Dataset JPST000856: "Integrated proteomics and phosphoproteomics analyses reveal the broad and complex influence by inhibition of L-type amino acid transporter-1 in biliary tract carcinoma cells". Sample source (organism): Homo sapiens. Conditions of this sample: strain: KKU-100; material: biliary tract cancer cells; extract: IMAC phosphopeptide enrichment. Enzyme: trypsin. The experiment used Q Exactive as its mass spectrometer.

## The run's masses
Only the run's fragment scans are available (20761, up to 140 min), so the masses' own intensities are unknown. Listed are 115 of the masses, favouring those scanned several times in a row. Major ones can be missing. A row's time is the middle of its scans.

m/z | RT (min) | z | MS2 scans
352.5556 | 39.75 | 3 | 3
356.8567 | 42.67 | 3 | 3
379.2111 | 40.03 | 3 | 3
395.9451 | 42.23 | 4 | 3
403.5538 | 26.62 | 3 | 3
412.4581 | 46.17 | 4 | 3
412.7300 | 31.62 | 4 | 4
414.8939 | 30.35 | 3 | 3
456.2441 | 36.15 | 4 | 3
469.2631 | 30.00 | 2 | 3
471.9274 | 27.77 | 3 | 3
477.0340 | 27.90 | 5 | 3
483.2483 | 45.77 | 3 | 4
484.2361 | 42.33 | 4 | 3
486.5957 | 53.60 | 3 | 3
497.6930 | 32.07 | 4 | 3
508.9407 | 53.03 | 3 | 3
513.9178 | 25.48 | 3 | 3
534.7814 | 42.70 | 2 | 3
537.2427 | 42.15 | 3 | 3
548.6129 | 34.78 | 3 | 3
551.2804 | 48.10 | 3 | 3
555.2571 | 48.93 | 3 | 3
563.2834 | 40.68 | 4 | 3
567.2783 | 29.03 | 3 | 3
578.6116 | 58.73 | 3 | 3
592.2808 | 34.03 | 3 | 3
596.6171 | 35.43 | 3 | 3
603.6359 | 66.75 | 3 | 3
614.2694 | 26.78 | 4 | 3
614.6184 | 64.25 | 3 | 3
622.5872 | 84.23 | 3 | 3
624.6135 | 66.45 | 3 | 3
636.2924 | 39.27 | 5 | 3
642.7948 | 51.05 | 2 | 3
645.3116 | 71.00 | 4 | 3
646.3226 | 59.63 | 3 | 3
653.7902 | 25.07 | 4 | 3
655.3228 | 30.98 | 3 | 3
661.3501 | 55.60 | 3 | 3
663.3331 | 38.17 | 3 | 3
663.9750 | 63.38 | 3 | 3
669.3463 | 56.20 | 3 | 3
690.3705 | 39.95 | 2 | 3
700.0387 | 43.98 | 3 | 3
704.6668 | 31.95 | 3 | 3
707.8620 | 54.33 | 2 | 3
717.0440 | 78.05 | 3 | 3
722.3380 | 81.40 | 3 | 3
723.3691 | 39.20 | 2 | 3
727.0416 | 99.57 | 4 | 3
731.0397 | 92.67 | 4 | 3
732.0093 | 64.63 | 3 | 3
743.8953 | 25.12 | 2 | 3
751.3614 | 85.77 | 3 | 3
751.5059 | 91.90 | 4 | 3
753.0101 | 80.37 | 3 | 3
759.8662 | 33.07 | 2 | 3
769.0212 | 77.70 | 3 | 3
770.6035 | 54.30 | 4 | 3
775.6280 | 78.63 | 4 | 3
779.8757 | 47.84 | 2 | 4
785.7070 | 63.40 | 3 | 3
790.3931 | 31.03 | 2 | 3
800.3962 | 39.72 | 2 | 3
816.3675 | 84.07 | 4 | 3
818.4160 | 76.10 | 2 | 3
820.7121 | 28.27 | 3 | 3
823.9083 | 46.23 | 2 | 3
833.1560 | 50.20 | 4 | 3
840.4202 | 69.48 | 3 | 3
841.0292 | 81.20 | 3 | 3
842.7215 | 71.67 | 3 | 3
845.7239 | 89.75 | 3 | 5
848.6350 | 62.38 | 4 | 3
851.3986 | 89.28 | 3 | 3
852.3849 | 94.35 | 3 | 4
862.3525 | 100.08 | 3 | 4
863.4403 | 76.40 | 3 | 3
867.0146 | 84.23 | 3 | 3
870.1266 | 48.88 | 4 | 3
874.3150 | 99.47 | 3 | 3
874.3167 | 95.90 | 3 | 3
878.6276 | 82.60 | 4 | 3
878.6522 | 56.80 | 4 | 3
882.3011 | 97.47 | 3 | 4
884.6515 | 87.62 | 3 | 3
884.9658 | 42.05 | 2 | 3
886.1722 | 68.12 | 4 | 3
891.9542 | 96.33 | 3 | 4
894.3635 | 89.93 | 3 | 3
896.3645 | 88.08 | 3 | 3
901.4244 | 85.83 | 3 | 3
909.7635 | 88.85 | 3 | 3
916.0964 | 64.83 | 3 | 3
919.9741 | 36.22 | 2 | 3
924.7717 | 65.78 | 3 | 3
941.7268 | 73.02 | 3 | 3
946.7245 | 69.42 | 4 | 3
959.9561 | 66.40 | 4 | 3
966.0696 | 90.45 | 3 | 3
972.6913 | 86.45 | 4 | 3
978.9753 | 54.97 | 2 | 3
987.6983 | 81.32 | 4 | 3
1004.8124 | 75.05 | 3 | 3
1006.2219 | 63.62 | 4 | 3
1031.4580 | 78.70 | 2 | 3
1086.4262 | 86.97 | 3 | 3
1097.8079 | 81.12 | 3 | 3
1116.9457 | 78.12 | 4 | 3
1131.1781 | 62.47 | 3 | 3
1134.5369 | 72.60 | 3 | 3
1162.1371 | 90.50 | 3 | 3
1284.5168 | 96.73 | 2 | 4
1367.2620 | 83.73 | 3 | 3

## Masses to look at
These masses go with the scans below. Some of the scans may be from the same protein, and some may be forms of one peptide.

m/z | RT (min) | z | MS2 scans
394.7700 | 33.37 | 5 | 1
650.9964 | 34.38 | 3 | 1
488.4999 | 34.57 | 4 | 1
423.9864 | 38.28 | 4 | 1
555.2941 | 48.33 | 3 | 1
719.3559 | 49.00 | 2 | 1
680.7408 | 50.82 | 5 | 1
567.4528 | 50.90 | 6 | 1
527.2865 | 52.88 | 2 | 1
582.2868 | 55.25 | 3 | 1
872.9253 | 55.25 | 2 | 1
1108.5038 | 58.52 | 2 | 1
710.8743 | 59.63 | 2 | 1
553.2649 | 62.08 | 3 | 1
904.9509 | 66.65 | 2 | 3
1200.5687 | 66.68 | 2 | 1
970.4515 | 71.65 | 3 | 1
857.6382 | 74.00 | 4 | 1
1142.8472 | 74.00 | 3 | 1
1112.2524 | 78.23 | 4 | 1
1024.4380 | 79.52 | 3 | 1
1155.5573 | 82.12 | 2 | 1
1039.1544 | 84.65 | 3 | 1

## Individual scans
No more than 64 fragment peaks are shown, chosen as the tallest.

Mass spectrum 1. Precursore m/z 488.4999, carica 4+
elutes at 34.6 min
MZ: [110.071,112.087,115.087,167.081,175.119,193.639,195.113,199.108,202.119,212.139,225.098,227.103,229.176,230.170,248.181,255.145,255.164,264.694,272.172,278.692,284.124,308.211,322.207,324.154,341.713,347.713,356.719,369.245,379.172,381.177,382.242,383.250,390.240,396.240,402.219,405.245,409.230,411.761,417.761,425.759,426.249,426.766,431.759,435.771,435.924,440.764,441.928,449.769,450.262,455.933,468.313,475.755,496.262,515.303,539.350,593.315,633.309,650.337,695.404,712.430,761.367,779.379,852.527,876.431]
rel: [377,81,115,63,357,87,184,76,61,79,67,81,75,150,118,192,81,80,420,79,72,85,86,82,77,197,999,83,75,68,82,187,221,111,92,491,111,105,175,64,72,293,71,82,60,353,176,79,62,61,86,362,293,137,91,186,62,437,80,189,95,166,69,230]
Proposed sequence: [TMT6plex]-RVASS[Phospho]PAPPEGPSHPR
Match confidence: fairly high, 95%
From: Citron Rho-interacting kinase (CIT, O14578)
Peak labels: 110.07 imm. H, 112.09 imm. R-NH3, 175.12 y1+, 193.64 b1++, 195.11 PP internal, 199.11 PE-CO internal, 225.10 SH internal, 227.10 PE internal, 230.17 tag ion, 255.15 y2-NH3+, 272.17 y2+, 278.69 b3++, 284.12 PEG internal, 322.21 b4++, 324.15 PPE internal, 356.72 b5-H3PO4++, 379.17 GPSH internal, 381.18 PPEG internal, 405.25 b6-H3PO4++, 409.23 y3+, 440.76 b7-H3PO4++, 468.31 b2-NH3+, 496.26 y4+, 539.35 b3-NH3+, 593.32 y5+, 633.31 y6-NH3+, 650.34 y6+, 712.43 b5-H3PO4+, 761.37 y7-H2O+, 779.38 y7+, 876.43 y8+

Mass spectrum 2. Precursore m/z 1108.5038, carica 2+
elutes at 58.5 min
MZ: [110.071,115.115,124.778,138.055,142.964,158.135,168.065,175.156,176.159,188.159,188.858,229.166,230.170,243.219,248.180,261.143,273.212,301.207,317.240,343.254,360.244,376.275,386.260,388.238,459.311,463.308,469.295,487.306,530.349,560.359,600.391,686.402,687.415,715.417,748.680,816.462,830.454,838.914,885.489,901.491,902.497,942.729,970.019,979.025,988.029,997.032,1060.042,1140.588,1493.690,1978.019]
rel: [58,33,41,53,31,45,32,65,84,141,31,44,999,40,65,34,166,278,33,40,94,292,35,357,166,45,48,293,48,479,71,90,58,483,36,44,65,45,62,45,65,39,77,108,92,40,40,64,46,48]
Proposed sequence: [TMT6plex]-ASVLDTS[Phospho]M[Oxidation]SAGSGS[Phospho]PSK[TMT6plex]
Match confidence: low, 60%
Competing matches: [TMT6plex]-ASVLDTSM[Oxidation]S[Phospho]AGSGS[Phospho]PSK[TMT6plex] (very low, 30%)
Same sequence; the site is what is uncertain.
From: LIM and calponin homology domains-containing protein 1 (LIMCH1, Q9UPQ0)
Peak labels (top candidate): 230.17 tag ion, 273.21 a1+, 301.21 b1+, 360.24 a2+, 376.28 y1+, 388.24 b2+, 459.31 a3+, 463.31 y2+, 469.30 b3-H2O+, 487.31 b3+, 560.36 y3+, 600.39 b4+, 686.40 y5-H3PO4+, 715.42 b5+, 816.46 b6+, 830.45 y7-H3PO4+, 885.49 b7-H3PO4+, 901.49 y8-H3PO4+

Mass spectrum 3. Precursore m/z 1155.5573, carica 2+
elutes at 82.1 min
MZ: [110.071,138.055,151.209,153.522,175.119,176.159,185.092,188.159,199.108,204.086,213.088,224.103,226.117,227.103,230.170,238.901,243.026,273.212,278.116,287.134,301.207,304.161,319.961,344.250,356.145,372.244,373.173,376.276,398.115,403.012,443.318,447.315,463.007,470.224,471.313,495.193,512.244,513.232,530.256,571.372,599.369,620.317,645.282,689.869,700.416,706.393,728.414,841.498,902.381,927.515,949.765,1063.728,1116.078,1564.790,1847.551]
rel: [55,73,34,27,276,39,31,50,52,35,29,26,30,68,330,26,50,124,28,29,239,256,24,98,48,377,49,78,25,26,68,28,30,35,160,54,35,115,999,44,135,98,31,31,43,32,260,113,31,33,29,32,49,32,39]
Proposed sequence: [TMT6plex]-AAVQELSS[Phospho]SILAGEDPEER
Match confidence: low, 40%
Competing matches: [TMT6plex]-AAVQELS[Phospho]SSILAGEDPEER (very low, 35%); [TMT6plex]-AAVQELSSS[Phospho]ILAGEDPEER (very low, 25%)
Same sequence; the site is what is uncertain.
From: Presenilin-1 (PSEN1, P49768)
Peak labels (top candidate): 175.12 y1+, 185.09 DP-CO internal, 199.11 PE-CO internal, 213.09 DP internal, 227.10 PE internal, 230.17 tag ion, 273.21 a1+, 287.13 y2-NH3+, 301.21 b1+, 304.16 y2+, 344.25 a2+, 356.15 PEE internal, 372.24 b2+, 443.32 a3+, 471.31 b3+, 512.24 y4-H2O+, 513.23 y4-NH3+, 530.26 y4+, 571.37 a4+, 599.37 b4+, 645.28 y5+, 700.42 a5+, 728.41 b5+, 841.50 b6+, 902.38 y8+

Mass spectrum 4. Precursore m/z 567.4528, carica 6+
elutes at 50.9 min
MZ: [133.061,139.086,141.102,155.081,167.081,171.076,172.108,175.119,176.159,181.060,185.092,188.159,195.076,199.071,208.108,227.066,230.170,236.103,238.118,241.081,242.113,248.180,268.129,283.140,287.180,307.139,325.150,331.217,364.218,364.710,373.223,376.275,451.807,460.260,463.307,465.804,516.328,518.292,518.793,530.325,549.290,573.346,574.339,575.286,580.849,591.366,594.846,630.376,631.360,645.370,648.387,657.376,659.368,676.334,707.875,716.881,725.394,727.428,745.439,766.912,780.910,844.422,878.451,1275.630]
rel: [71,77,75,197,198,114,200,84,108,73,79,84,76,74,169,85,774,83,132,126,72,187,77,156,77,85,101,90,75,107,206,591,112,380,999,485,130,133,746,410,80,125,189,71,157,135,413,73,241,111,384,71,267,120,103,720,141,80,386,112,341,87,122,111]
Proposed sequence: [TMT6plex]-TEIK[TMT6plex]EEEDQPSTSATQSS[Phospho]PAPGQSK[TMT6plex]
Match confidence: low, 40%
Competing matches: [TMT6plex]-TEIK[TMT6plex]EEEDQPSTSATQS[Phospho]SPAPGQSK[TMT6plex] (very low, 15%); [TMT6plex]-TEIK[TMT6plex]EEEDQPSTS[Phospho]ATQSSPAPGQSK[TMT6plex] (very low, 15%); [TMT6plex]-TEIK[TMT6plex]EEEDQPS[Phospho]TSATQSSPAPGQSK[TMT6plex] (very low, 10%); another sequence or form (very low, 20%)
Same sequence; the site is what is uncertain.
From: Histone acetyltransferase p300 (EP300, Q09472), if the peptide is right
Peak labels (top candidate): 155.08 PG internal, 167.08 PS-H2O internal, 185.09 PS internal, 230.17 tag ion, 283.14 PGQ internal, 287.18 y3-H2O++, 331.22 b1+, 364.22 y5-H2O++, 364.71 y5-NH3++, 373.22 y5++, 376.28 y1+, 460.26 b2+, 463.31 y2+, 465.80 b4++, 530.33 b5++, 573.35 b3+, 574.34 y3-NH3+, 591.37 y3+, 594.85 b6++, 630.38 y4-H2O+, 631.36 y4-NH3+, 648.39 y4+, 659.37 b7++, 707.88 b8-H2O++, 716.88 b8++, 727.43 y5-H2O+, 745.44 y5+, 780.91 b9++

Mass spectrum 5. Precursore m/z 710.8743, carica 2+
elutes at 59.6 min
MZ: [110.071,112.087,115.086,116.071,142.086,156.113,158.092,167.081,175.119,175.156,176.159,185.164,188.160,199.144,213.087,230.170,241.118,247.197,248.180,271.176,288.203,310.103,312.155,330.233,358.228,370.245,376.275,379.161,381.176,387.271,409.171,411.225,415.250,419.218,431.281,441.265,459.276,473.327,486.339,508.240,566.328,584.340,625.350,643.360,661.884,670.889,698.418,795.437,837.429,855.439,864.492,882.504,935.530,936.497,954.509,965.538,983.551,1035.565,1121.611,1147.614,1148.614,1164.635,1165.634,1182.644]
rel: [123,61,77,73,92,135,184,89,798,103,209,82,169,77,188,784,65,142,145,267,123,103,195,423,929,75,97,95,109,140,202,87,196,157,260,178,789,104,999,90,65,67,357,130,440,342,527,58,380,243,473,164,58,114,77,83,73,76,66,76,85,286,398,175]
Proposed sequence: [TMT6plex]-QTPS[Phospho]PDVVLR
Match confidence: fairly high, 95%
From: LIM and calponin homology domains-containing protein 1 (LIMCH1, Q9UPQ0)
Peak labels: 112.09 imm. R-NH3, 158.09 y1-NH3+, 175.12 y1+, 199.14 VV internal, 213.09 PD internal, 230.17 tag ion, 271.18 y2-NH3+, 288.20 y2+, 312.16 PDV internal, 330.23 a1+, 358.23 b1+, 370.25 y3-NH3+, 387.27 y3+, 411.23 PDVV internal, 431.28 a2+, 441.27 b2-H2O+, 459.28 b2+, 486.34 y4+, 584.34 y5-NH3+, 625.35 b4-H3PO4+, 661.88 parent-H3PO4++, 698.42 y6+, 837.43 b6-H3PO4+, 864.49 y8-H3PO4+, 936.50 b7-H3PO4+, 965.54 y9-H3PO4+, 1035.57 b8-H3PO4+

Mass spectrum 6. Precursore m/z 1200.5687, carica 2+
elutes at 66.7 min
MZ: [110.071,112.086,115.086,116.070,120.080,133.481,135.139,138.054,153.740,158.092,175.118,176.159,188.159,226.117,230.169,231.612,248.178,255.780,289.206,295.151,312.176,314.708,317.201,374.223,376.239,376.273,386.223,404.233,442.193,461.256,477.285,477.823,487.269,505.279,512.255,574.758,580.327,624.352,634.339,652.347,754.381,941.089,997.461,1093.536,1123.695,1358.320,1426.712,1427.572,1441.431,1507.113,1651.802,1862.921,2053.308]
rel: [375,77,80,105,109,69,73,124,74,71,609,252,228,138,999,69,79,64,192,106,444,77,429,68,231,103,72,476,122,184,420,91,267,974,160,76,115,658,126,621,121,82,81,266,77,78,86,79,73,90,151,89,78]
Proposed sequence: [TMT6plex]-SSTFPQTDVLSSS[Phospho]LEAEHR
Match confidence: low, 50%
Competing matches: [TMT6plex]-SSTFPQTDVLS[Phospho]SSLEAEHR (very low, 25%); [TMT6plex]-SSTFPQTDVLSS[Phospho]SLEAEHR (very low, 20%)
Same sequence; the site is what is uncertain.
From: Vasculin (GPBP1, Q86WP2)
Peak labels (top candidate): 110.07 imm. H, 112.09 imm. R-NH3, 120.08 imm. F, 158.09 y1-NH3+, 175.12 y1+, 226.12 PQ internal, 230.17 tag ion, 289.21 a1+, 295.15 y2-NH3+, 312.18 y2+, 317.20 b1+, 376.24 a2+, 386.22 b2-H2O+, 404.23 b2+, 442.19 PQTD internal, 477.29 a3+, 487.27 b3-H2O+, 505.28 b3+, 512.26 y4+, 624.35 a4+, 634.34 b4-H2O+, 652.35 b4+, 754.38 y6+, 997.46 y9-H3PO4+, 1093.54 b8+

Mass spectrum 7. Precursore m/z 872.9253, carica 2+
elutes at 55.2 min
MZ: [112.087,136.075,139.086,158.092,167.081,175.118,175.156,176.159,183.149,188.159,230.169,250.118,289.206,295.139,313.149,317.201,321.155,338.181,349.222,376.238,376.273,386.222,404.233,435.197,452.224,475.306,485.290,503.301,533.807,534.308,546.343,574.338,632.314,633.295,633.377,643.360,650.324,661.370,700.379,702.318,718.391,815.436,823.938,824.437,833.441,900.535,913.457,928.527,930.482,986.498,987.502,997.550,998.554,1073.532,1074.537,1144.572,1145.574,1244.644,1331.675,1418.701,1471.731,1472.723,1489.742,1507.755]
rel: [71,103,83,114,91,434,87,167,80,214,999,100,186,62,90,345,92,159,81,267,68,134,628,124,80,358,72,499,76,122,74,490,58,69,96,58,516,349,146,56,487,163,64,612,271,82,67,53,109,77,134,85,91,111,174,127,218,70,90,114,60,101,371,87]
Proposed sequence: [TMT6plex]-SSVASGPIS[Phospho]PTNYR
Match confidence: high, 99%
From: 3'-5' exoribonuclease HELZ2 (HELZ2, Q9BYK8)
Peak labels: 112.09 imm. R-NH3, 136.08 imm. Y, 158.09 y1-NH3+, 175.12 y1+, 230.17 tag ion, 289.21 a1+, 295.14 PTN-H2O internal, 313.15 PTN internal, 317.20 b1+, 321.16 y2-NH3+, 338.18 y2+, 376.24 a2+, 386.22 b2-H2O+, 404.23 b2+, 435.20 y3-NH3+, 452.22 y3+, 475.31 a3+, 485.29 b3-H2O+, 503.30 b3+, 546.34 a4+, 574.34 b4+, 632.31 y5-H2O+, 633.30 y5-NH3+, 633.38 a5+, 643.36 b5-H2O+, 650.32 y5+, 661.37 b5+, 700.38 b6-H2O+, 718.39 b6+, 815.44 b7+, 823.94 parent-H3PO4++, 900.54 a8+, 928.53 b8+, 986.50 y9-H3PO4+, 997.55 b9-H3PO4+, 998.55 b9-H3PO4+ 13C, 1073.53 y10-H3PO4+, 1144.57 y11-H3PO4+

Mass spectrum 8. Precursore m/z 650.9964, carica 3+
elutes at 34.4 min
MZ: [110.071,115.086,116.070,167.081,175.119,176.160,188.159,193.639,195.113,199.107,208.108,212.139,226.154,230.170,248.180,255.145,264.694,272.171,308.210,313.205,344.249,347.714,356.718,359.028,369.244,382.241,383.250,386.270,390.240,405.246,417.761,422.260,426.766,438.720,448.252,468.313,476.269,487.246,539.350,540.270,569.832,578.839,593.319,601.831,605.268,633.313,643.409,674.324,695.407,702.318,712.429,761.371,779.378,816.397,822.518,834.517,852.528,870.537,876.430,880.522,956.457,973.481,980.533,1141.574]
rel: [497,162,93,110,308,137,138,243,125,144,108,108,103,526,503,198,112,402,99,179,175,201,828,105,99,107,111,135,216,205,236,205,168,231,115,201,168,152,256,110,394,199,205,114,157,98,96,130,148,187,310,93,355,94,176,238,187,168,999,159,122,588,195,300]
The same neutral mass as scan 1, in a different charge state and at about the same time. The peaks in common include that scan's b1++, y1+, y2+, y5+, y7+ and y8+.
Proposed sequence: [TMT6plex]-RVASS[Phospho]PAPPEGPSHPR
Match confidence: fairly high, 95%
Competing matches: [TMT6plex]-RVAS[Phospho]SPAPPEGPSHPR (very low, 5%)
Same sequence; the site is what is uncertain.
From: Citron Rho-interacting kinase (CIT, O14578)
Peak labels (top candidate): 110.07 imm. H, 175.12 y1+, 193.64 b1++, 195.11 PP internal, 230.17 tag ion, 255.15 y2-NH3+, 272.17 y2+, 313.21 b4-H2O++, 356.72 b5-H3PO4++, 386.27 b1+, 405.25 b6-H3PO4++, 438.72 y8++, 468.31 b2-NH3+, 487.25 y9++, 539.35 b3-NH3+, 593.32 y5+, 605.27 PEGPSH internal, 633.31 y6-NH3+, 643.41 b4+, 712.43 b5-H3PO4+, 761.37 y7-H2O+, 779.38 y7+, 876.43 y8+, 880.52 b7-H3PO4+, 956.46 y9-NH3+, 973.48 y9+, 1141.57 y11+

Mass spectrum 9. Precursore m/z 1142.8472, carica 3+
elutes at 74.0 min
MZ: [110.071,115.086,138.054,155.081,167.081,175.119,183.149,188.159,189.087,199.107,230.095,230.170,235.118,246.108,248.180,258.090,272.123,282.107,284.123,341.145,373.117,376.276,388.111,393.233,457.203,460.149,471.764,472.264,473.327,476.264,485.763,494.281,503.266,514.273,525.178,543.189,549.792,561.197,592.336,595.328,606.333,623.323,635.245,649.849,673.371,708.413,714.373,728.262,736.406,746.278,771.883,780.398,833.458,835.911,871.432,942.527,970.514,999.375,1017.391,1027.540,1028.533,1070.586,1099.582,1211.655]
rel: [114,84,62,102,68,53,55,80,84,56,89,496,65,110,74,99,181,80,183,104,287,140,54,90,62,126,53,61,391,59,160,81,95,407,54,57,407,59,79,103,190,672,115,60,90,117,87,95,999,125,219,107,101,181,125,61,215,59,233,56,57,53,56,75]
Proposed sequence: [TMT6plex]-YTELPHGAISEDQAVGPADIPC[Carbamidomethyl]DSTGQT[Phospho]ST
Match confidence: very low, 30%
Competing matches: [TMT6plex]-YTELPHGAISEDQAVGPADIPC[Carbamidomethyl]DSTGQTS[Phospho]T (very low, 25%); [TMT6plex]-YTELPHGAISEDQAVGPADIPC[Carbamidomethyl]DS[Phospho]TGQTST (very low, 20%); [TMT6plex]-YTELPHGAISEDQAVGPADIPC[Carbamidomethyl]DST[Phospho]GQTST (very low, 15%)
Same sequence; the site is what is uncertain.
From: dCTP pyrophosphatase 1 (DCTPP1, Q9H773)
Peak labels (top candidate): 110.07 imm. H, 155.08 GP internal, 189.09 y2-H2O+, 230.10 PC[Carbamidomethyl]-CO internal, 230.17 tag ion, 235.12 PH internal, 246.11 STG internal, 258.09 PC[Carbamidomethyl] internal, 284.12 PAD internal, 341.15 GPAD internal, 373.12 PC[Carbamidomethyl]D internal, 388.11 y3+, 393.23 b1+, 460.15 PC[Carbamidomethyl]DS internal, 476.26 PHGAI internal, 485.76 b6++, 494.28 b2+, 514.27 b7++, 549.79 b8++, 561.20 PC[Carbamidomethyl]DST internal, 595.33 a3+, 606.33 b9++, 623.32 b3+, 649.85 b10++, 708.41 a4+, 714.37 b11++, 736.41 b4+, 771.88 b12++, 833.46 b5+, 835.91 b13++, 871.43 b14++, 942.53 a6+, 970.51 b6+, 1027.54 b7+, 1211.66 b9+

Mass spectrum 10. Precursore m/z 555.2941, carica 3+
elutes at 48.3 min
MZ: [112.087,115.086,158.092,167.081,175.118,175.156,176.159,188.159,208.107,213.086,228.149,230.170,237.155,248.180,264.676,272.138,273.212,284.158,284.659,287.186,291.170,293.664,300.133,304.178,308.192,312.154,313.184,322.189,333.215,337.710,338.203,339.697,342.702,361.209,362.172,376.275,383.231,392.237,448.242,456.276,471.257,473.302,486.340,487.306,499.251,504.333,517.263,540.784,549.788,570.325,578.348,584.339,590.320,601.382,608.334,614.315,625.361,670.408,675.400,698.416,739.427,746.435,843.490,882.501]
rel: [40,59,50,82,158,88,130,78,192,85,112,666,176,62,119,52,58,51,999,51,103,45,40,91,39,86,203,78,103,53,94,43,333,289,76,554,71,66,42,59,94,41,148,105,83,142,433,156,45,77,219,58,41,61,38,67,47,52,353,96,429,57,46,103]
Compared with scan 5, the neutral mass is about 243.13 Da heavier. Shared peaks include that scan's y1+, y4+ and y6+.
Proposed sequence: [TMT6plex]-SRQT[Phospho]PSPDVVLR
Match confidence: high, 99%
From: LIM and calponin homology domains-containing protein 1 (LIMCH1, Q9UPQ0)
Peak labels: 112.09 imm. R-NH3, 158.09 y1-NH3+, 175.12 y1+, 228.15 b2-H2O++, 230.17 tag ion, 237.16 b2++, 342.70 b4-H3PO4++, 456.28 b2-NH3+, 473.30 b2+, 486.34 y4+, 540.78 b8-H3PO4++, 584.34 b3-NH3+, 590.32 b9-H3PO4++, 698.42 y6+, 882.50 y8+

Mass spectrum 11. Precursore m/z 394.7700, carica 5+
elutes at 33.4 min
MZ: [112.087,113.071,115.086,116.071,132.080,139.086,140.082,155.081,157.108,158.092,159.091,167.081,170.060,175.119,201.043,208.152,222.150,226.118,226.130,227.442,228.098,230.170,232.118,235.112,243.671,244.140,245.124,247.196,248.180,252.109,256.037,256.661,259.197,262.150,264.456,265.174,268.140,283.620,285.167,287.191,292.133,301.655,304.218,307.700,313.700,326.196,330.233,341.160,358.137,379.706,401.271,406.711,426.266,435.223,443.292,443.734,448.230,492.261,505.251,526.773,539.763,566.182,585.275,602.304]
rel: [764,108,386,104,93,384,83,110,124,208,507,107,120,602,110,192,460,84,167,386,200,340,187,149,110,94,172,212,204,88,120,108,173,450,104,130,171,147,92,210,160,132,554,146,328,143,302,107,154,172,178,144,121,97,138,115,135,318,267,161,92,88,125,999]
Proposed sequence: no reliable match

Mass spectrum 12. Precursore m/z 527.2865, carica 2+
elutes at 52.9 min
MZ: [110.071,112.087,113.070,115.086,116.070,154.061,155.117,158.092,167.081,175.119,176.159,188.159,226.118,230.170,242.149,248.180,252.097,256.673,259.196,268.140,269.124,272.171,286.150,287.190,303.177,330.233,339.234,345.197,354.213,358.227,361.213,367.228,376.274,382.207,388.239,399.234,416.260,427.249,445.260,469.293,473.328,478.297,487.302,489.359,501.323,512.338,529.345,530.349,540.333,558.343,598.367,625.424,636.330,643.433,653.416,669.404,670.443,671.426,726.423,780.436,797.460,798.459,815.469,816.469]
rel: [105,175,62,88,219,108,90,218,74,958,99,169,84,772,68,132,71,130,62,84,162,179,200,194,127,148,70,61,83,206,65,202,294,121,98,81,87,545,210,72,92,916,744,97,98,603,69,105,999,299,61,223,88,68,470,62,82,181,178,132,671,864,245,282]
Proposed sequence: [TMT6plex]-GAS[Phospho]LLQR
Match confidence: fairly high, 95%
From: Protein KHNYN (KHNYN, O15037)
Peak labels: 112.09 imm. R-NH3, 158.09 y1-NH3+, 175.12 y1+, 230.17 tag ion, 259.20 a1+, 286.15 y2-NH3+, 287.19 b1+, 303.18 y2+, 330.23 a2+, 358.23 b2+, 399.23 y3-NH3+, 416.26 y3+, 427.25 b3-H3PO4+, 478.30 parent-H3PO4++, 529.35 y4+, 540.33 b4-H3PO4+, 598.37 y5-H3PO4+, 653.42 b5-H3PO4+, 669.40 y6-H3PO4+

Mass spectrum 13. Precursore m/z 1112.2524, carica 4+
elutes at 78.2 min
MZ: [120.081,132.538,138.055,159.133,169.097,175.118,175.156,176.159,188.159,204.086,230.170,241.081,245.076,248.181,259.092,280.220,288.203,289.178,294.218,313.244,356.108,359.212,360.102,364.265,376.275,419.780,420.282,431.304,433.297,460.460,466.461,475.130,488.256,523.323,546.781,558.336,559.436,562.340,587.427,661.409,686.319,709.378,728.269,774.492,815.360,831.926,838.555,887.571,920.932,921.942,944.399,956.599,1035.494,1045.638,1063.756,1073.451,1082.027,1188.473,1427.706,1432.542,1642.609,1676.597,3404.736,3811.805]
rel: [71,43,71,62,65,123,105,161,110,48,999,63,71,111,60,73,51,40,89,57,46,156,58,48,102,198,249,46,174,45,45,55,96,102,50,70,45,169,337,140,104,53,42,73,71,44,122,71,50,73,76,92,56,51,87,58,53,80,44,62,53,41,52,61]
Proposed sequence: [TMT6plex]-EES[Phospho]EEEEDEDDEEEEEEEK[TMT6plex]EK[TMT6plex]S[Phospho]LIVEGK[TMT6plex]
Match confidence: high, 99%
From: Protein DEK (DEK, P35659)
Peak labels: 230.17 tag ion, 359.21 b1+, 360.10 DED internal, 376.28 y1+, 433.30 y2+, 475.13 DEDD internal, 488.26 b2+, 562.34 y3+, 661.41 y4+, 686.32 b4-H3PO4+, 774.49 y5+, 815.36 b5-H3PO4+, 887.57 y6+, 944.40 b6-H3PO4+, 956.60 y7-H3PO4+, 1073.45 b7-H3PO4+, 1188.47 b8-H3PO4+, 1432.54 b10-H3PO4+, 1676.60 b12-H3PO4+

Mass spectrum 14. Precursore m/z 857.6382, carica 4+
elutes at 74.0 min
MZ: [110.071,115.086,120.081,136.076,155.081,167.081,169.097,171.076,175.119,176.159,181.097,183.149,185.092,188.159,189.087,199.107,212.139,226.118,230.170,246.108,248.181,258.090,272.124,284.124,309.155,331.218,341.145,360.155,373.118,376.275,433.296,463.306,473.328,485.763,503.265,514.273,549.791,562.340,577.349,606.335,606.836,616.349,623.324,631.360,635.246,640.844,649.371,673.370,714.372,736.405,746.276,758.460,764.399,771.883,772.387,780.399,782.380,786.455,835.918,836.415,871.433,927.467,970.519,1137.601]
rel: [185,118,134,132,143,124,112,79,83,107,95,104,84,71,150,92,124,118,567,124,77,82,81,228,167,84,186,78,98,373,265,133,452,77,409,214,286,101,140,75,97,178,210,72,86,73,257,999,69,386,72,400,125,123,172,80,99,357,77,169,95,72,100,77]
Proposed sequence: [TMT6plex]-YTELPHGAISEDQAVGPADIPC[Carbamidomethyl]DSTGQTS[Phospho]T selected as M+1
Match confidence: very low, 25%
Competing matches: [TMT6plex]-YTELPHGAISEDQAVGPADIPC[Carbamidomethyl]DS[Phospho]TGQTST selected as M+1 (very low, 20%); [TMT6plex]-YTELPHGAISEDQAVGPADIPC[Carbamidomethyl]DST[Phospho]GQTST selected as M+1 (very low, 15%); [TMT6plex]-YTELPHGAISEDQAVGPADIPC[Carbamidomethyl]DSTGQT[Phospho]ST selected as M+1 (very low, 15%); another sequence or form (very low, 25%)
Same sequence; the site is what is uncertain.
From: dCTP pyrophosphatase 1 (DCTPP1, Q9H773), if the peptide is right
Peak labels (top candidate): 110.07 imm. H, 136.08 imm. Y, 189.09 y2-H3PO4+, 226.12 GPA internal, 230.17 tag ion, 246.11 STG internal, 284.12 PAD internal, 341.15 GPAD internal, 373.12 PC[Carbamidomethyl]D internal, 485.76 b6++, 514.27 b7++, 549.79 b8++, 606.34 b9++, 606.84 b9++ 13C, 623.32 b3+, 640.84 b10-H2O++, 714.37 b11++, 736.41 b4+, 771.88 b12++, 772.39 b12++ 13C, 835.92 b13++, 836.42 b13++ 13C, 871.43 b14++, 970.52 b6+

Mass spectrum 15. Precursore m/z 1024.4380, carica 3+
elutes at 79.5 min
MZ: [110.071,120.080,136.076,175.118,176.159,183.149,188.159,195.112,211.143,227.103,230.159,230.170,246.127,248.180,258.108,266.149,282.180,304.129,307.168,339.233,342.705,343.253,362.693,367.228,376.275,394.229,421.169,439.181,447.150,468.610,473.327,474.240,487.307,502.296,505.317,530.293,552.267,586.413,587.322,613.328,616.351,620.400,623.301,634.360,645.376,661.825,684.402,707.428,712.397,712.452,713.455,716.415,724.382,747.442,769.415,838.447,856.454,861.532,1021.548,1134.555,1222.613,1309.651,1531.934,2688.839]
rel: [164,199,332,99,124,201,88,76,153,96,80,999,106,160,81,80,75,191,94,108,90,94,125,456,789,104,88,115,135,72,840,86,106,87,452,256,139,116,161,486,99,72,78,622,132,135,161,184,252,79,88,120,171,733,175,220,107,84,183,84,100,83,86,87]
Proposed sequence: [TMT6plex]-HYT[Phospho]VGSYDS[Phospho]FDTSSDC[Carbamidomethyl]IIEEK[TMT6plex]
Match confidence: low, 50%
Competing matches: [TMT6plex]-HYT[Phospho]VGSY[Phospho]DSFDTSSDC[Carbamidomethyl]IIEEK[TMT6plex] (very low, 20%); [TMT6plex]-HYT[Phospho]VGSYDSFDT[Phospho]SSDC[Carbamidomethyl]IIEEK[TMT6plex] (very low, 15%); [TMT6plex]-HYTVGS[Phospho]YDS[Phospho]FDTSSDC[Carbamidomethyl]IIEEK[TMT6plex] (very low, 5%)
Same sequence; the site is what is uncertain.
From: SH3 and multiple ankyrin repeat domains protein 2 (SHANK2, Q9UPX8)
Peak labels (top candidate): 110.07 imm. H, 120.08 imm. F, 136.08 imm. Y, 230.17 tag ion, 307.17 b3-H3PO4++, 339.23 a1+, 367.23 b1+, 376.28 y1+, 487.31 y2-H2O+, 502.30 a2+, 505.32 y2+, 530.29 b2+, 613.33 b3-H3PO4+, 616.35 y3-H2O+, 634.36 y3+, 712.40 b4-H3PO4+, 747.44 y4+, 769.42 b5-H3PO4+, 856.45 b6-H3PO4+, 1222.61 y8+, 1309.65 y9+

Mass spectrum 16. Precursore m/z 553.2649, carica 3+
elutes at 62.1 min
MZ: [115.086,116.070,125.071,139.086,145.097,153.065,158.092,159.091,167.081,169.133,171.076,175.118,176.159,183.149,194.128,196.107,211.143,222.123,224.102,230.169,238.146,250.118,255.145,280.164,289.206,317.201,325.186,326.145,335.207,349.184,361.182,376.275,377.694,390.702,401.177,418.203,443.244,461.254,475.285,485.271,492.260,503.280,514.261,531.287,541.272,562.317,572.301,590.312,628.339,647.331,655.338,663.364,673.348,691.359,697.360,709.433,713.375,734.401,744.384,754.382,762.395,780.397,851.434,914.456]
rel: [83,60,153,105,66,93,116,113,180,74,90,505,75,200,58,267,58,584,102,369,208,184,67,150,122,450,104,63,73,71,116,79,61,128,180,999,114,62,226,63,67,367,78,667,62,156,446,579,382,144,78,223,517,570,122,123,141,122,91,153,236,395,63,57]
Proposed sequence: [TMT6plex]-SWSTATS[Phospho]PLGGER
Match confidence: high, 98%
From: LIM and calponin homology domains-containing protein 1 (LIMCH1, Q9UPQ0)
Peak labels: 158.09 y1-NH3+, 159.09 imm. W, 175.12 y1+, 183.15 PL-CO internal, 211.14 PL internal, 230.17 tag ion, 289.21 a1+, 317.20 b1+, 325.19 PLGG internal, 349.18 y7-H3PO4++, 361.18 y3+, 401.18 y4-NH3+, 418.20 y4+, 475.29 a2+, 485.27 b2-H2O+, 503.28 b2+, 514.26 y5-NH3+, 531.29 y5+, 562.32 a3+, 572.30 b3-H2O+, 590.31 b3+, 628.34 y6+, 663.36 a4+, 673.35 b4-H2O+, 691.36 b4+, 697.36 y7-H3PO4+, 734.40 a5+, 744.38 b5-H2O+, 762.40 b5+

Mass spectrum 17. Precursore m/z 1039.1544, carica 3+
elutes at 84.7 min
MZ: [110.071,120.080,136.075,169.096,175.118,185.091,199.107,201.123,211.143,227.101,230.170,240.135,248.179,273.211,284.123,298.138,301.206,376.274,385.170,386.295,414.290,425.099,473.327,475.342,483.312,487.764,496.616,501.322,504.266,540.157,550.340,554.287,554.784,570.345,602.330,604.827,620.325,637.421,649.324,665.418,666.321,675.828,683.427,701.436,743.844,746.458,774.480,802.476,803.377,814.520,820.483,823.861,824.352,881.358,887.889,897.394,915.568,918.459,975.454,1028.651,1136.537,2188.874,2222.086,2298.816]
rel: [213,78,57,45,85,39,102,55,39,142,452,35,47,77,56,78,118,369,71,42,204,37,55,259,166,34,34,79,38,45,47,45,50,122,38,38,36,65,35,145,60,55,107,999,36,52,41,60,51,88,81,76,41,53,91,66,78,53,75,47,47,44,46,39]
Proposed sequence: [TMT6plex]-ALSS[Phospho]LHGDDQDS[Phospho]EDEVLTIPEVK[TMT6plex]
Match confidence: fairly high, 90%
Competing matches: [TMT6plex]-ALS[Phospho]SLHGDDQDS[Phospho]EDEVLTIPEVK[TMT6plex] (very low, 10%)
Same sequence; the site is what is uncertain.
From: Cation-independent mannose-6-phosphate receptor (IGF2R, P11717)
Peak labels (top candidate): 110.07 imm. H, 199.11 PE-CO internal, 201.12 LS internal, 211.14 IP internal, 227.10 PE internal, 230.17 tag ion, 273.21 a1+, 301.21 b1+, 376.27 y1+, 386.30 a2+, 414.29 b2+, 473.33 a3+, 475.34 y2+, 483.31 b3-H2O+, 501.32 b3+, 554.29 b9-H3PO4++, 554.78 b9-H3PO4++ 13C, 570.35 b4-H3PO4+, 675.83 b11-H3PO4++, 683.43 b5-H3PO4+, 701.44 y4+, 814.52 y5+, 820.48 b6-H3PO4+, 881.36 b14-H3PO4++, 915.57 y6+, 918.46 b6+, 1028.65 y7+

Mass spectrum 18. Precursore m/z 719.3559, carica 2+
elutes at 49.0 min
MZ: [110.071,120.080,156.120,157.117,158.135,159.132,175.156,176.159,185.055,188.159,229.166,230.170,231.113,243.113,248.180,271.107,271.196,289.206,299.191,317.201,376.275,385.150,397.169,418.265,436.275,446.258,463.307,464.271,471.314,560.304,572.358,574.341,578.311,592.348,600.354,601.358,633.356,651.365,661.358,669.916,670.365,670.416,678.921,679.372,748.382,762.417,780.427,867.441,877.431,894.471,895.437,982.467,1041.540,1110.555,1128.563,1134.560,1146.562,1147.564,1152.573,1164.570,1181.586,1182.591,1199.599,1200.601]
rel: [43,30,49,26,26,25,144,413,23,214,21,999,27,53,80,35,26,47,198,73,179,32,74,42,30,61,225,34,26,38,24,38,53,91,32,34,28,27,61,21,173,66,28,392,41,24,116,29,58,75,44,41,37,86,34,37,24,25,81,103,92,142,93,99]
Proposed sequence: [TMT6plex]-S[Phospho]FNTSESK[TMT6plex]
Match confidence: high, 99%
From: Ribosomal protein S6 kinase delta-1 (RPS6KC1, Q96S38)
Peak labels: 120.08 imm. F, 230.17 tag ion, 376.28 y1+, 397.17 b1+, 446.26 b2-H3PO4+, 463.31 y2+, 560.30 b3-H3PO4+, 574.34 y3-H2O+, 592.35 y3+, 670.37 parent-H3PO4++, 748.38 b5-H3PO4+, 762.42 y5-H2O+, 780.43 y5+, 877.43 b6-H3PO4+, 894.47 y6+, 1041.54 y7+

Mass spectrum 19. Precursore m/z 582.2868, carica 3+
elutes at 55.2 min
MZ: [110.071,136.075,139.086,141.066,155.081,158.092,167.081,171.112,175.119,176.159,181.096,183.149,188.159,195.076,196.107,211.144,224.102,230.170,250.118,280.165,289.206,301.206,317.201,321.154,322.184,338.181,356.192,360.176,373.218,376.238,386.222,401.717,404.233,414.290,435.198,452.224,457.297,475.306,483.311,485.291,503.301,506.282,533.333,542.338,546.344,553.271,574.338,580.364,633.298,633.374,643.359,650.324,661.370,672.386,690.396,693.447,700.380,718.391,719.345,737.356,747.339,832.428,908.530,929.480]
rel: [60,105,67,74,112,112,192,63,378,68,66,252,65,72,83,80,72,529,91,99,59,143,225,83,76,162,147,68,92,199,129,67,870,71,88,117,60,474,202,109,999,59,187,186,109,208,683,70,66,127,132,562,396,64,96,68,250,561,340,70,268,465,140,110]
The same neutral mass as scan 7, at another charge and at about the same time. Shared peaks include that scan's b3+, b4+, b5+, b6+, y1+, y2+, y3+ and y5+.
Proposed sequence: [TMT6plex]-SSVASGPIS[Phospho]PTNYR
Match confidence: high, 99%
From: 3'-5' exoribonuclease HELZ2 (HELZ2, Q9BYK8)
Peak labels: 136.08 imm. Y, 155.08 GP internal, 158.09 y1-NH3+, 171.11 VA internal, 175.12 y1+, 183.15 PI-CO internal, 211.14 PI internal, 230.17 tag ion, 289.21 a1+, 317.20 b1+, 321.15 y2-NH3+, 338.18 y2+, 360.18 y6-H3PO4++, 376.24 a2+, 386.22 b2-H2O+, 404.23 b2+, 435.20 y3-NH3+, 452.22 y3+, 475.31 a3+, 485.29 b3-H2O+, 503.30 b3+, 546.34 a4+, 553.27 y4+, 574.34 b4+, 633.30 y5-NH3+, 633.37 a5+, 643.36 b5-H2O+, 650.32 y5+, 661.37 b5+, 690.40 a6+, 700.38 b6-H2O+, 718.39 b6+, 719.35 y6-H3PO4+, 832.43 y7-H3PO4+, 929.48 y8-H3PO4+

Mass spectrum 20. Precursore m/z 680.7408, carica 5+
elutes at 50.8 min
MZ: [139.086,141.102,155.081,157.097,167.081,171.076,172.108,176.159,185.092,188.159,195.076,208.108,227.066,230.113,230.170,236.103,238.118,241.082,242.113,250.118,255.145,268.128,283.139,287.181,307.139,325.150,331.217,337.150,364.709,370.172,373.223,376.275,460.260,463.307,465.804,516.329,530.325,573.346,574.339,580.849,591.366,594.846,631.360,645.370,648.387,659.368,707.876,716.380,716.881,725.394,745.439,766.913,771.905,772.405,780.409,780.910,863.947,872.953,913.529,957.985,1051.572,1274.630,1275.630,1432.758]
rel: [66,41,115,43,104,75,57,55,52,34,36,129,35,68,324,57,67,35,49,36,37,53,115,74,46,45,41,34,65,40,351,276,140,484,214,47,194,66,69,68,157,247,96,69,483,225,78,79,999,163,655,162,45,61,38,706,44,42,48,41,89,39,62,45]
Proposed sequence: [TMT6plex]-TEIK[TMT6plex]EEEDQPSTSATQSS[Phospho]PAPGQSK[TMT6plex]
Match confidence: very low, 25%
Competing matches: [TMT6plex]-TEIK[TMT6plex]EEEDQPSTS[Phospho]ATQSSPAPGQSK[TMT6plex] (very low, 25%); [TMT6plex]-TEIK[TMT6plex]EEEDQPS[Phospho]TSATQSSPAPGQSK[TMT6plex] (very low, 20%); [TMT6plex]-TEIK[TMT6plex]EEEDQPST[Phospho]SATQSSPAPGQSK[TMT6plex] (very low, 15%)
Same sequence; the site is what is uncertain.
From: Histone acetyltransferase p300 (EP300, Q09472)
Peak labels (top candidate): 155.08 PG internal, 157.10 PS-CO internal, 167.08 PS-H2O internal, 185.09 PS internal, 230.11 TQ internal, 230.17 tag ion, 283.14 PGQ internal, 287.18 y3-H2O++, 331.22 b1+, 364.71 y5-NH3++, 370.17 PGQS internal, 373.22 y5++, 376.28 y1+, 460.26 b2+, 463.31 y2+, 465.80 b4++, 530.33 b5++, 573.35 b3+, 574.34 y3-NH3+, 591.37 y3+, 594.85 b6++, 631.36 y4-NH3+, 648.39 y4+, 659.37 b7++, 707.88 b8-H2O++, 716.88 b8++, 745.44 y5+, 771.91 b9-H2O++, 772.41 b9-H2O++ 13C, 780.91 b9++, 863.95 b11-H2O++, 872.95 b11++, 913.53 y7+, 957.99 b13-H2O++, 1432.76 b8+

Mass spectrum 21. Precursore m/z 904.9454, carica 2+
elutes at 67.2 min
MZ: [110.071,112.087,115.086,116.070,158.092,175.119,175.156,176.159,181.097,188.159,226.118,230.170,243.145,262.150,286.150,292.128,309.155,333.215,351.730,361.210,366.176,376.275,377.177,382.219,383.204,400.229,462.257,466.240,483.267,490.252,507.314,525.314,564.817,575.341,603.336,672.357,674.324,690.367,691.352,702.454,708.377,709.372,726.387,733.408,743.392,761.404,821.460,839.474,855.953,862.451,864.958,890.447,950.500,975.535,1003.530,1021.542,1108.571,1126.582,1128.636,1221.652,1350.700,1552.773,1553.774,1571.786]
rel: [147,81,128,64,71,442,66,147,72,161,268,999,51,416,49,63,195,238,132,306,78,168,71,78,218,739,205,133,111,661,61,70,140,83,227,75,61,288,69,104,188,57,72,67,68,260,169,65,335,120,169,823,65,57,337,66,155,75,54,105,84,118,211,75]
Proposed sequence: [TMT6plex]-MEISAELPQT[Phospho]PQR
Match confidence: high, 99%
From: E3 ubiquitin-protein ligase UBR1 (UBR1, Q8IWV7)
Peak labels: 112.09 imm. R-NH3, 158.09 y1-NH3+, 175.12 y1+, 226.12 PQ internal, 230.17 tag ion, 286.15 y2-NH3+, 333.22 a1+, 361.21 b1+, 382.22 y3-H2O+, 383.20 y3-NH3+, 400.23 y3+, 462.26 a2+, 483.27 y4-H3PO4+, 490.25 b2+, 575.34 a3+, 603.34 b3+, 672.36 b4-H2O+, 690.37 b4+, 708.38 y6-H3PO4+, 733.41 a5+, 743.39 b5-H2O+, 761.40 b5+, 821.46 y7-H3PO4+, 855.95 parent-H3PO4++, 862.45 a6+, 890.45 b6+, 950.50 y8-H3PO4+, 975.54 a7+, 1003.53 b7+, 1021.54 y9-H3PO4+, 1108.57 y10-H3PO4+, 1221.65 y11-H3PO4+, 1350.70 y12-H3PO4+

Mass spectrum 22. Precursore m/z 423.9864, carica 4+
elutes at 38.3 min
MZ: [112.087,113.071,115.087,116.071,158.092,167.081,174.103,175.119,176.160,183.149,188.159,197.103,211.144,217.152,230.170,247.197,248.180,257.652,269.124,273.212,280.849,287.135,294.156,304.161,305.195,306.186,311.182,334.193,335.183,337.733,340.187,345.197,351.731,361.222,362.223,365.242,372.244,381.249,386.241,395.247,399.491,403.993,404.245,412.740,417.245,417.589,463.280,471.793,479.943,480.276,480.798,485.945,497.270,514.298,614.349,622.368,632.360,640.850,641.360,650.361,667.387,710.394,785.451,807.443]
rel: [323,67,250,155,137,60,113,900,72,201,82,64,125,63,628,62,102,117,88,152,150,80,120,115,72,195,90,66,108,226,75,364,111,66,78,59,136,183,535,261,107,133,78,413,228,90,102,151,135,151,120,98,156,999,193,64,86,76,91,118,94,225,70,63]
Proposed sequence: [TMT6plex]-DK[TMT6plex]S[Phospho]PGRPLER
Match confidence: high, 99%
From: Citron Rho-interacting kinase (CIT, O14578)
Peak labels: 112.09 imm. R-NH3, 158.09 y1-NH3+, 175.12 y1+, 183.15 PL-CO internal, 211.14 PL internal, 230.17 tag ion, 257.65 y4++, 287.14 y2-NH3+, 304.16 y2+, 311.18 PGR internal, 340.19 PLE internal, 345.20 b1+, 351.73 b2++, 386.24 b3-H3PO4++, 399.49 parent-H3PO4++++, 412.74 y7++, 417.25 y3+, 463.28 b5-H3PO4++, 497.27 y4-NH3+, 514.30 y4+, 650.36 PGRPLE internal, 710.39 y6-NH3+, 807.44 y7-NH3+

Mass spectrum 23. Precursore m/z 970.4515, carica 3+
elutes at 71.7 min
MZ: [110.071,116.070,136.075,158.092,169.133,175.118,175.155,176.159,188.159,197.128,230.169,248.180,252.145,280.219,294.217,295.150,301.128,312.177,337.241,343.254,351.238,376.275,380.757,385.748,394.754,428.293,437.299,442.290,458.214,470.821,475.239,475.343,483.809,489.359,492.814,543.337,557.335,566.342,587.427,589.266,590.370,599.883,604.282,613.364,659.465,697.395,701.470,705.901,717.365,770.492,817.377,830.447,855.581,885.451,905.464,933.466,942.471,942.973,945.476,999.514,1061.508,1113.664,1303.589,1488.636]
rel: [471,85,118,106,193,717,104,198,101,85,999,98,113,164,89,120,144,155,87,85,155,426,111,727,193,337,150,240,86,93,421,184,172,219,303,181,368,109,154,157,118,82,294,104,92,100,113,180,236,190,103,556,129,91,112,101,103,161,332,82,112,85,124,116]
Proposed sequence: [TMT6plex]-K[TMT6plex]NS[Phospho]ITEIS[Phospho]DNEDDLLEYHR
Match confidence: fairly high, 90%
Competing matches: [TMT6plex]-K[TMT6plex]NSIT[Phospho]EIS[Phospho]DNEDDLLEYHR (very low, 5%)
Same sequence; the site is what is uncertain.
From: Pleckstrin homology-like domain family B member 1 (PHLDB1, Q86UU1)
Peak labels (top candidate): 110.07 imm. H, 136.08 imm. Y, 158.09 y1-NH3+, 175.12 y1+, 230.17 tag ion, 294.22 b1++, 295.15 y2-NH3+, 301.13 YH internal, 312.18 y2+, 351.24 b2++, 385.75 b3-H3PO4++, 442.29 b4-H3PO4++, 458.21 y3-NH3+, 475.24 y3+, 492.81 b5-H3PO4++, 557.34 b6-H3PO4++, 587.43 b1+, 604.28 y4+, 701.47 b2+, 717.37 y5+, 770.49 b3-H3PO4+, 830.45 y6+, 945.48 y7+, 1113.66 b6-H3PO4+, 1303.59 y10+

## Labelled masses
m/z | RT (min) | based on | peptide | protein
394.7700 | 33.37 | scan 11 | not assigned | -
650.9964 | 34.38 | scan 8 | [TMT6plex]-RVASS[Phospho]PAPPEGPSHPR (site uncertain) | CIT
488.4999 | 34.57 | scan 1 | [TMT6plex]-RVASS[Phospho]PAPPEGPSHPR | CIT
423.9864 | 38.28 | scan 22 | [TMT6plex]-DK[TMT6plex]S[Phospho]PGRPLER | CIT
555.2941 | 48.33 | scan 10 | [TMT6plex]-SRQT[Phospho]PSPDVVLR | LIMCH1
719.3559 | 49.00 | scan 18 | [TMT6plex]-S[Phospho]FNTSESK[TMT6plex] | RPS6KC1
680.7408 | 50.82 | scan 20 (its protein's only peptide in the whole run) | [TMT6plex]-TEIK[TMT6plex]EEEDQPSTSATQSS[Phospho]PAPGQSK[TMT6plex] (site uncertain) | EP300 (rests on one peptide)
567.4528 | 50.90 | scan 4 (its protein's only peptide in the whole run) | [TMT6plex]-TEIK[TMT6plex]EEEDQPSTSATQSS[Phospho]PAPGQSK[TMT6plex] (only a guess) | EP300, if the peptide is right (rests on one peptide)
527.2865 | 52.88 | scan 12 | [TMT6plex]-GAS[Phospho]LLQR | KHNYN
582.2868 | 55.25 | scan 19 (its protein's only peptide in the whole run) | [TMT6plex]-SSVASGPIS[Phospho]PTNYR | HELZ2 (rests on one peptide)
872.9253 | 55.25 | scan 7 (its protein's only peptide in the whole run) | [TMT6plex]-SSVASGPIS[Phospho]PTNYR | HELZ2 (rests on one peptide)
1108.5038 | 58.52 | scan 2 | [TMT6plex]-ASVLDTS[Phospho]M[Oxidation]SAGSGS[Phospho]PSK[TMT6plex] (site uncertain) | LIMCH1
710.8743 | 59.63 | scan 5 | [TMT6plex]-QTPS[Phospho]PDVVLR | LIMCH1
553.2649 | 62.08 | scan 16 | [TMT6plex]-SWSTATS[Phospho]PLGGER | LIMCH1
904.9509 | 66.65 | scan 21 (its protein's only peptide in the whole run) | [TMT6plex]-MEISAELPQT[Phospho]PQR | UBR1 (rests on one peptide)
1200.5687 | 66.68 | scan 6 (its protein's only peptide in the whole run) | [TMT6plex]-SSTFPQTDVLSSS[Phospho]LEAEHR (site uncertain) | GPBP1 (rests on one peptide)
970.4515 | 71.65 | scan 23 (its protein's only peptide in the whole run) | [TMT6plex]-K[TMT6plex]NS[Phospho]ITEIS[Phospho]DNEDDLLEYHR (site uncertain) | PHLDB1 (rests on one peptide)
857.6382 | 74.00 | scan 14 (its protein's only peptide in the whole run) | [TMT6plex]-YTELPHGAISEDQAVGPADIPC[Carbamidomethyl]DSTGQTS[Phospho]T selected as M+1 (only a guess) | DCTPP1, if the peptide is right (rests on one peptide)
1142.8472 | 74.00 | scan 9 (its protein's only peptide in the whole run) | [TMT6plex]-YTELPHGAISEDQAVGPADIPC[Carbamidomethyl]DSTGQT[Phospho]ST (site uncertain) | DCTPP1 (rests on one peptide)
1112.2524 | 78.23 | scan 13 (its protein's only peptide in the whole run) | [TMT6plex]-EES[Phospho]EEEEDEDDEEEEEEEK[TMT6plex]EK[TMT6plex]S[Phospho]LIVEGK[TMT6plex] | DEK (rests on one peptide)
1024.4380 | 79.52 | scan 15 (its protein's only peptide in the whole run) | [TMT6plex]-HYT[Phospho]VGSYDS[Phospho]FDTSSDC[Carbamidomethyl]IIEEK[TMT6plex] (site uncertain) | SHANK2 (rests on one peptide)
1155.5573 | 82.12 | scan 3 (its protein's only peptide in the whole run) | [TMT6plex]-AAVQELSS[Phospho]SILAGEDPEER (site uncertain) | PSEN1 (rests on one peptide)
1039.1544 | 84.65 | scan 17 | [TMT6plex]-ALSS[Phospho]LHGDDQDS[Phospho]EDEVLTIPEVK[TMT6plex] (site uncertain) | IGF2R

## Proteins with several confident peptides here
- Scans 1, 8 and 22: 2 peptides of Citron Rho-interacting kinase (CIT, O14578). These scans cover residues 1936-1951 and 1969-1978 of its 2027 residues.
- Scans 2, 5, 10 and 16: 4 peptides of LIM and calponin homology domains-containing protein 1 (LIMCH1, Q9UPQ0). These scans cover residues 212-223, 297-309 and 510-526 of its 1083 residues.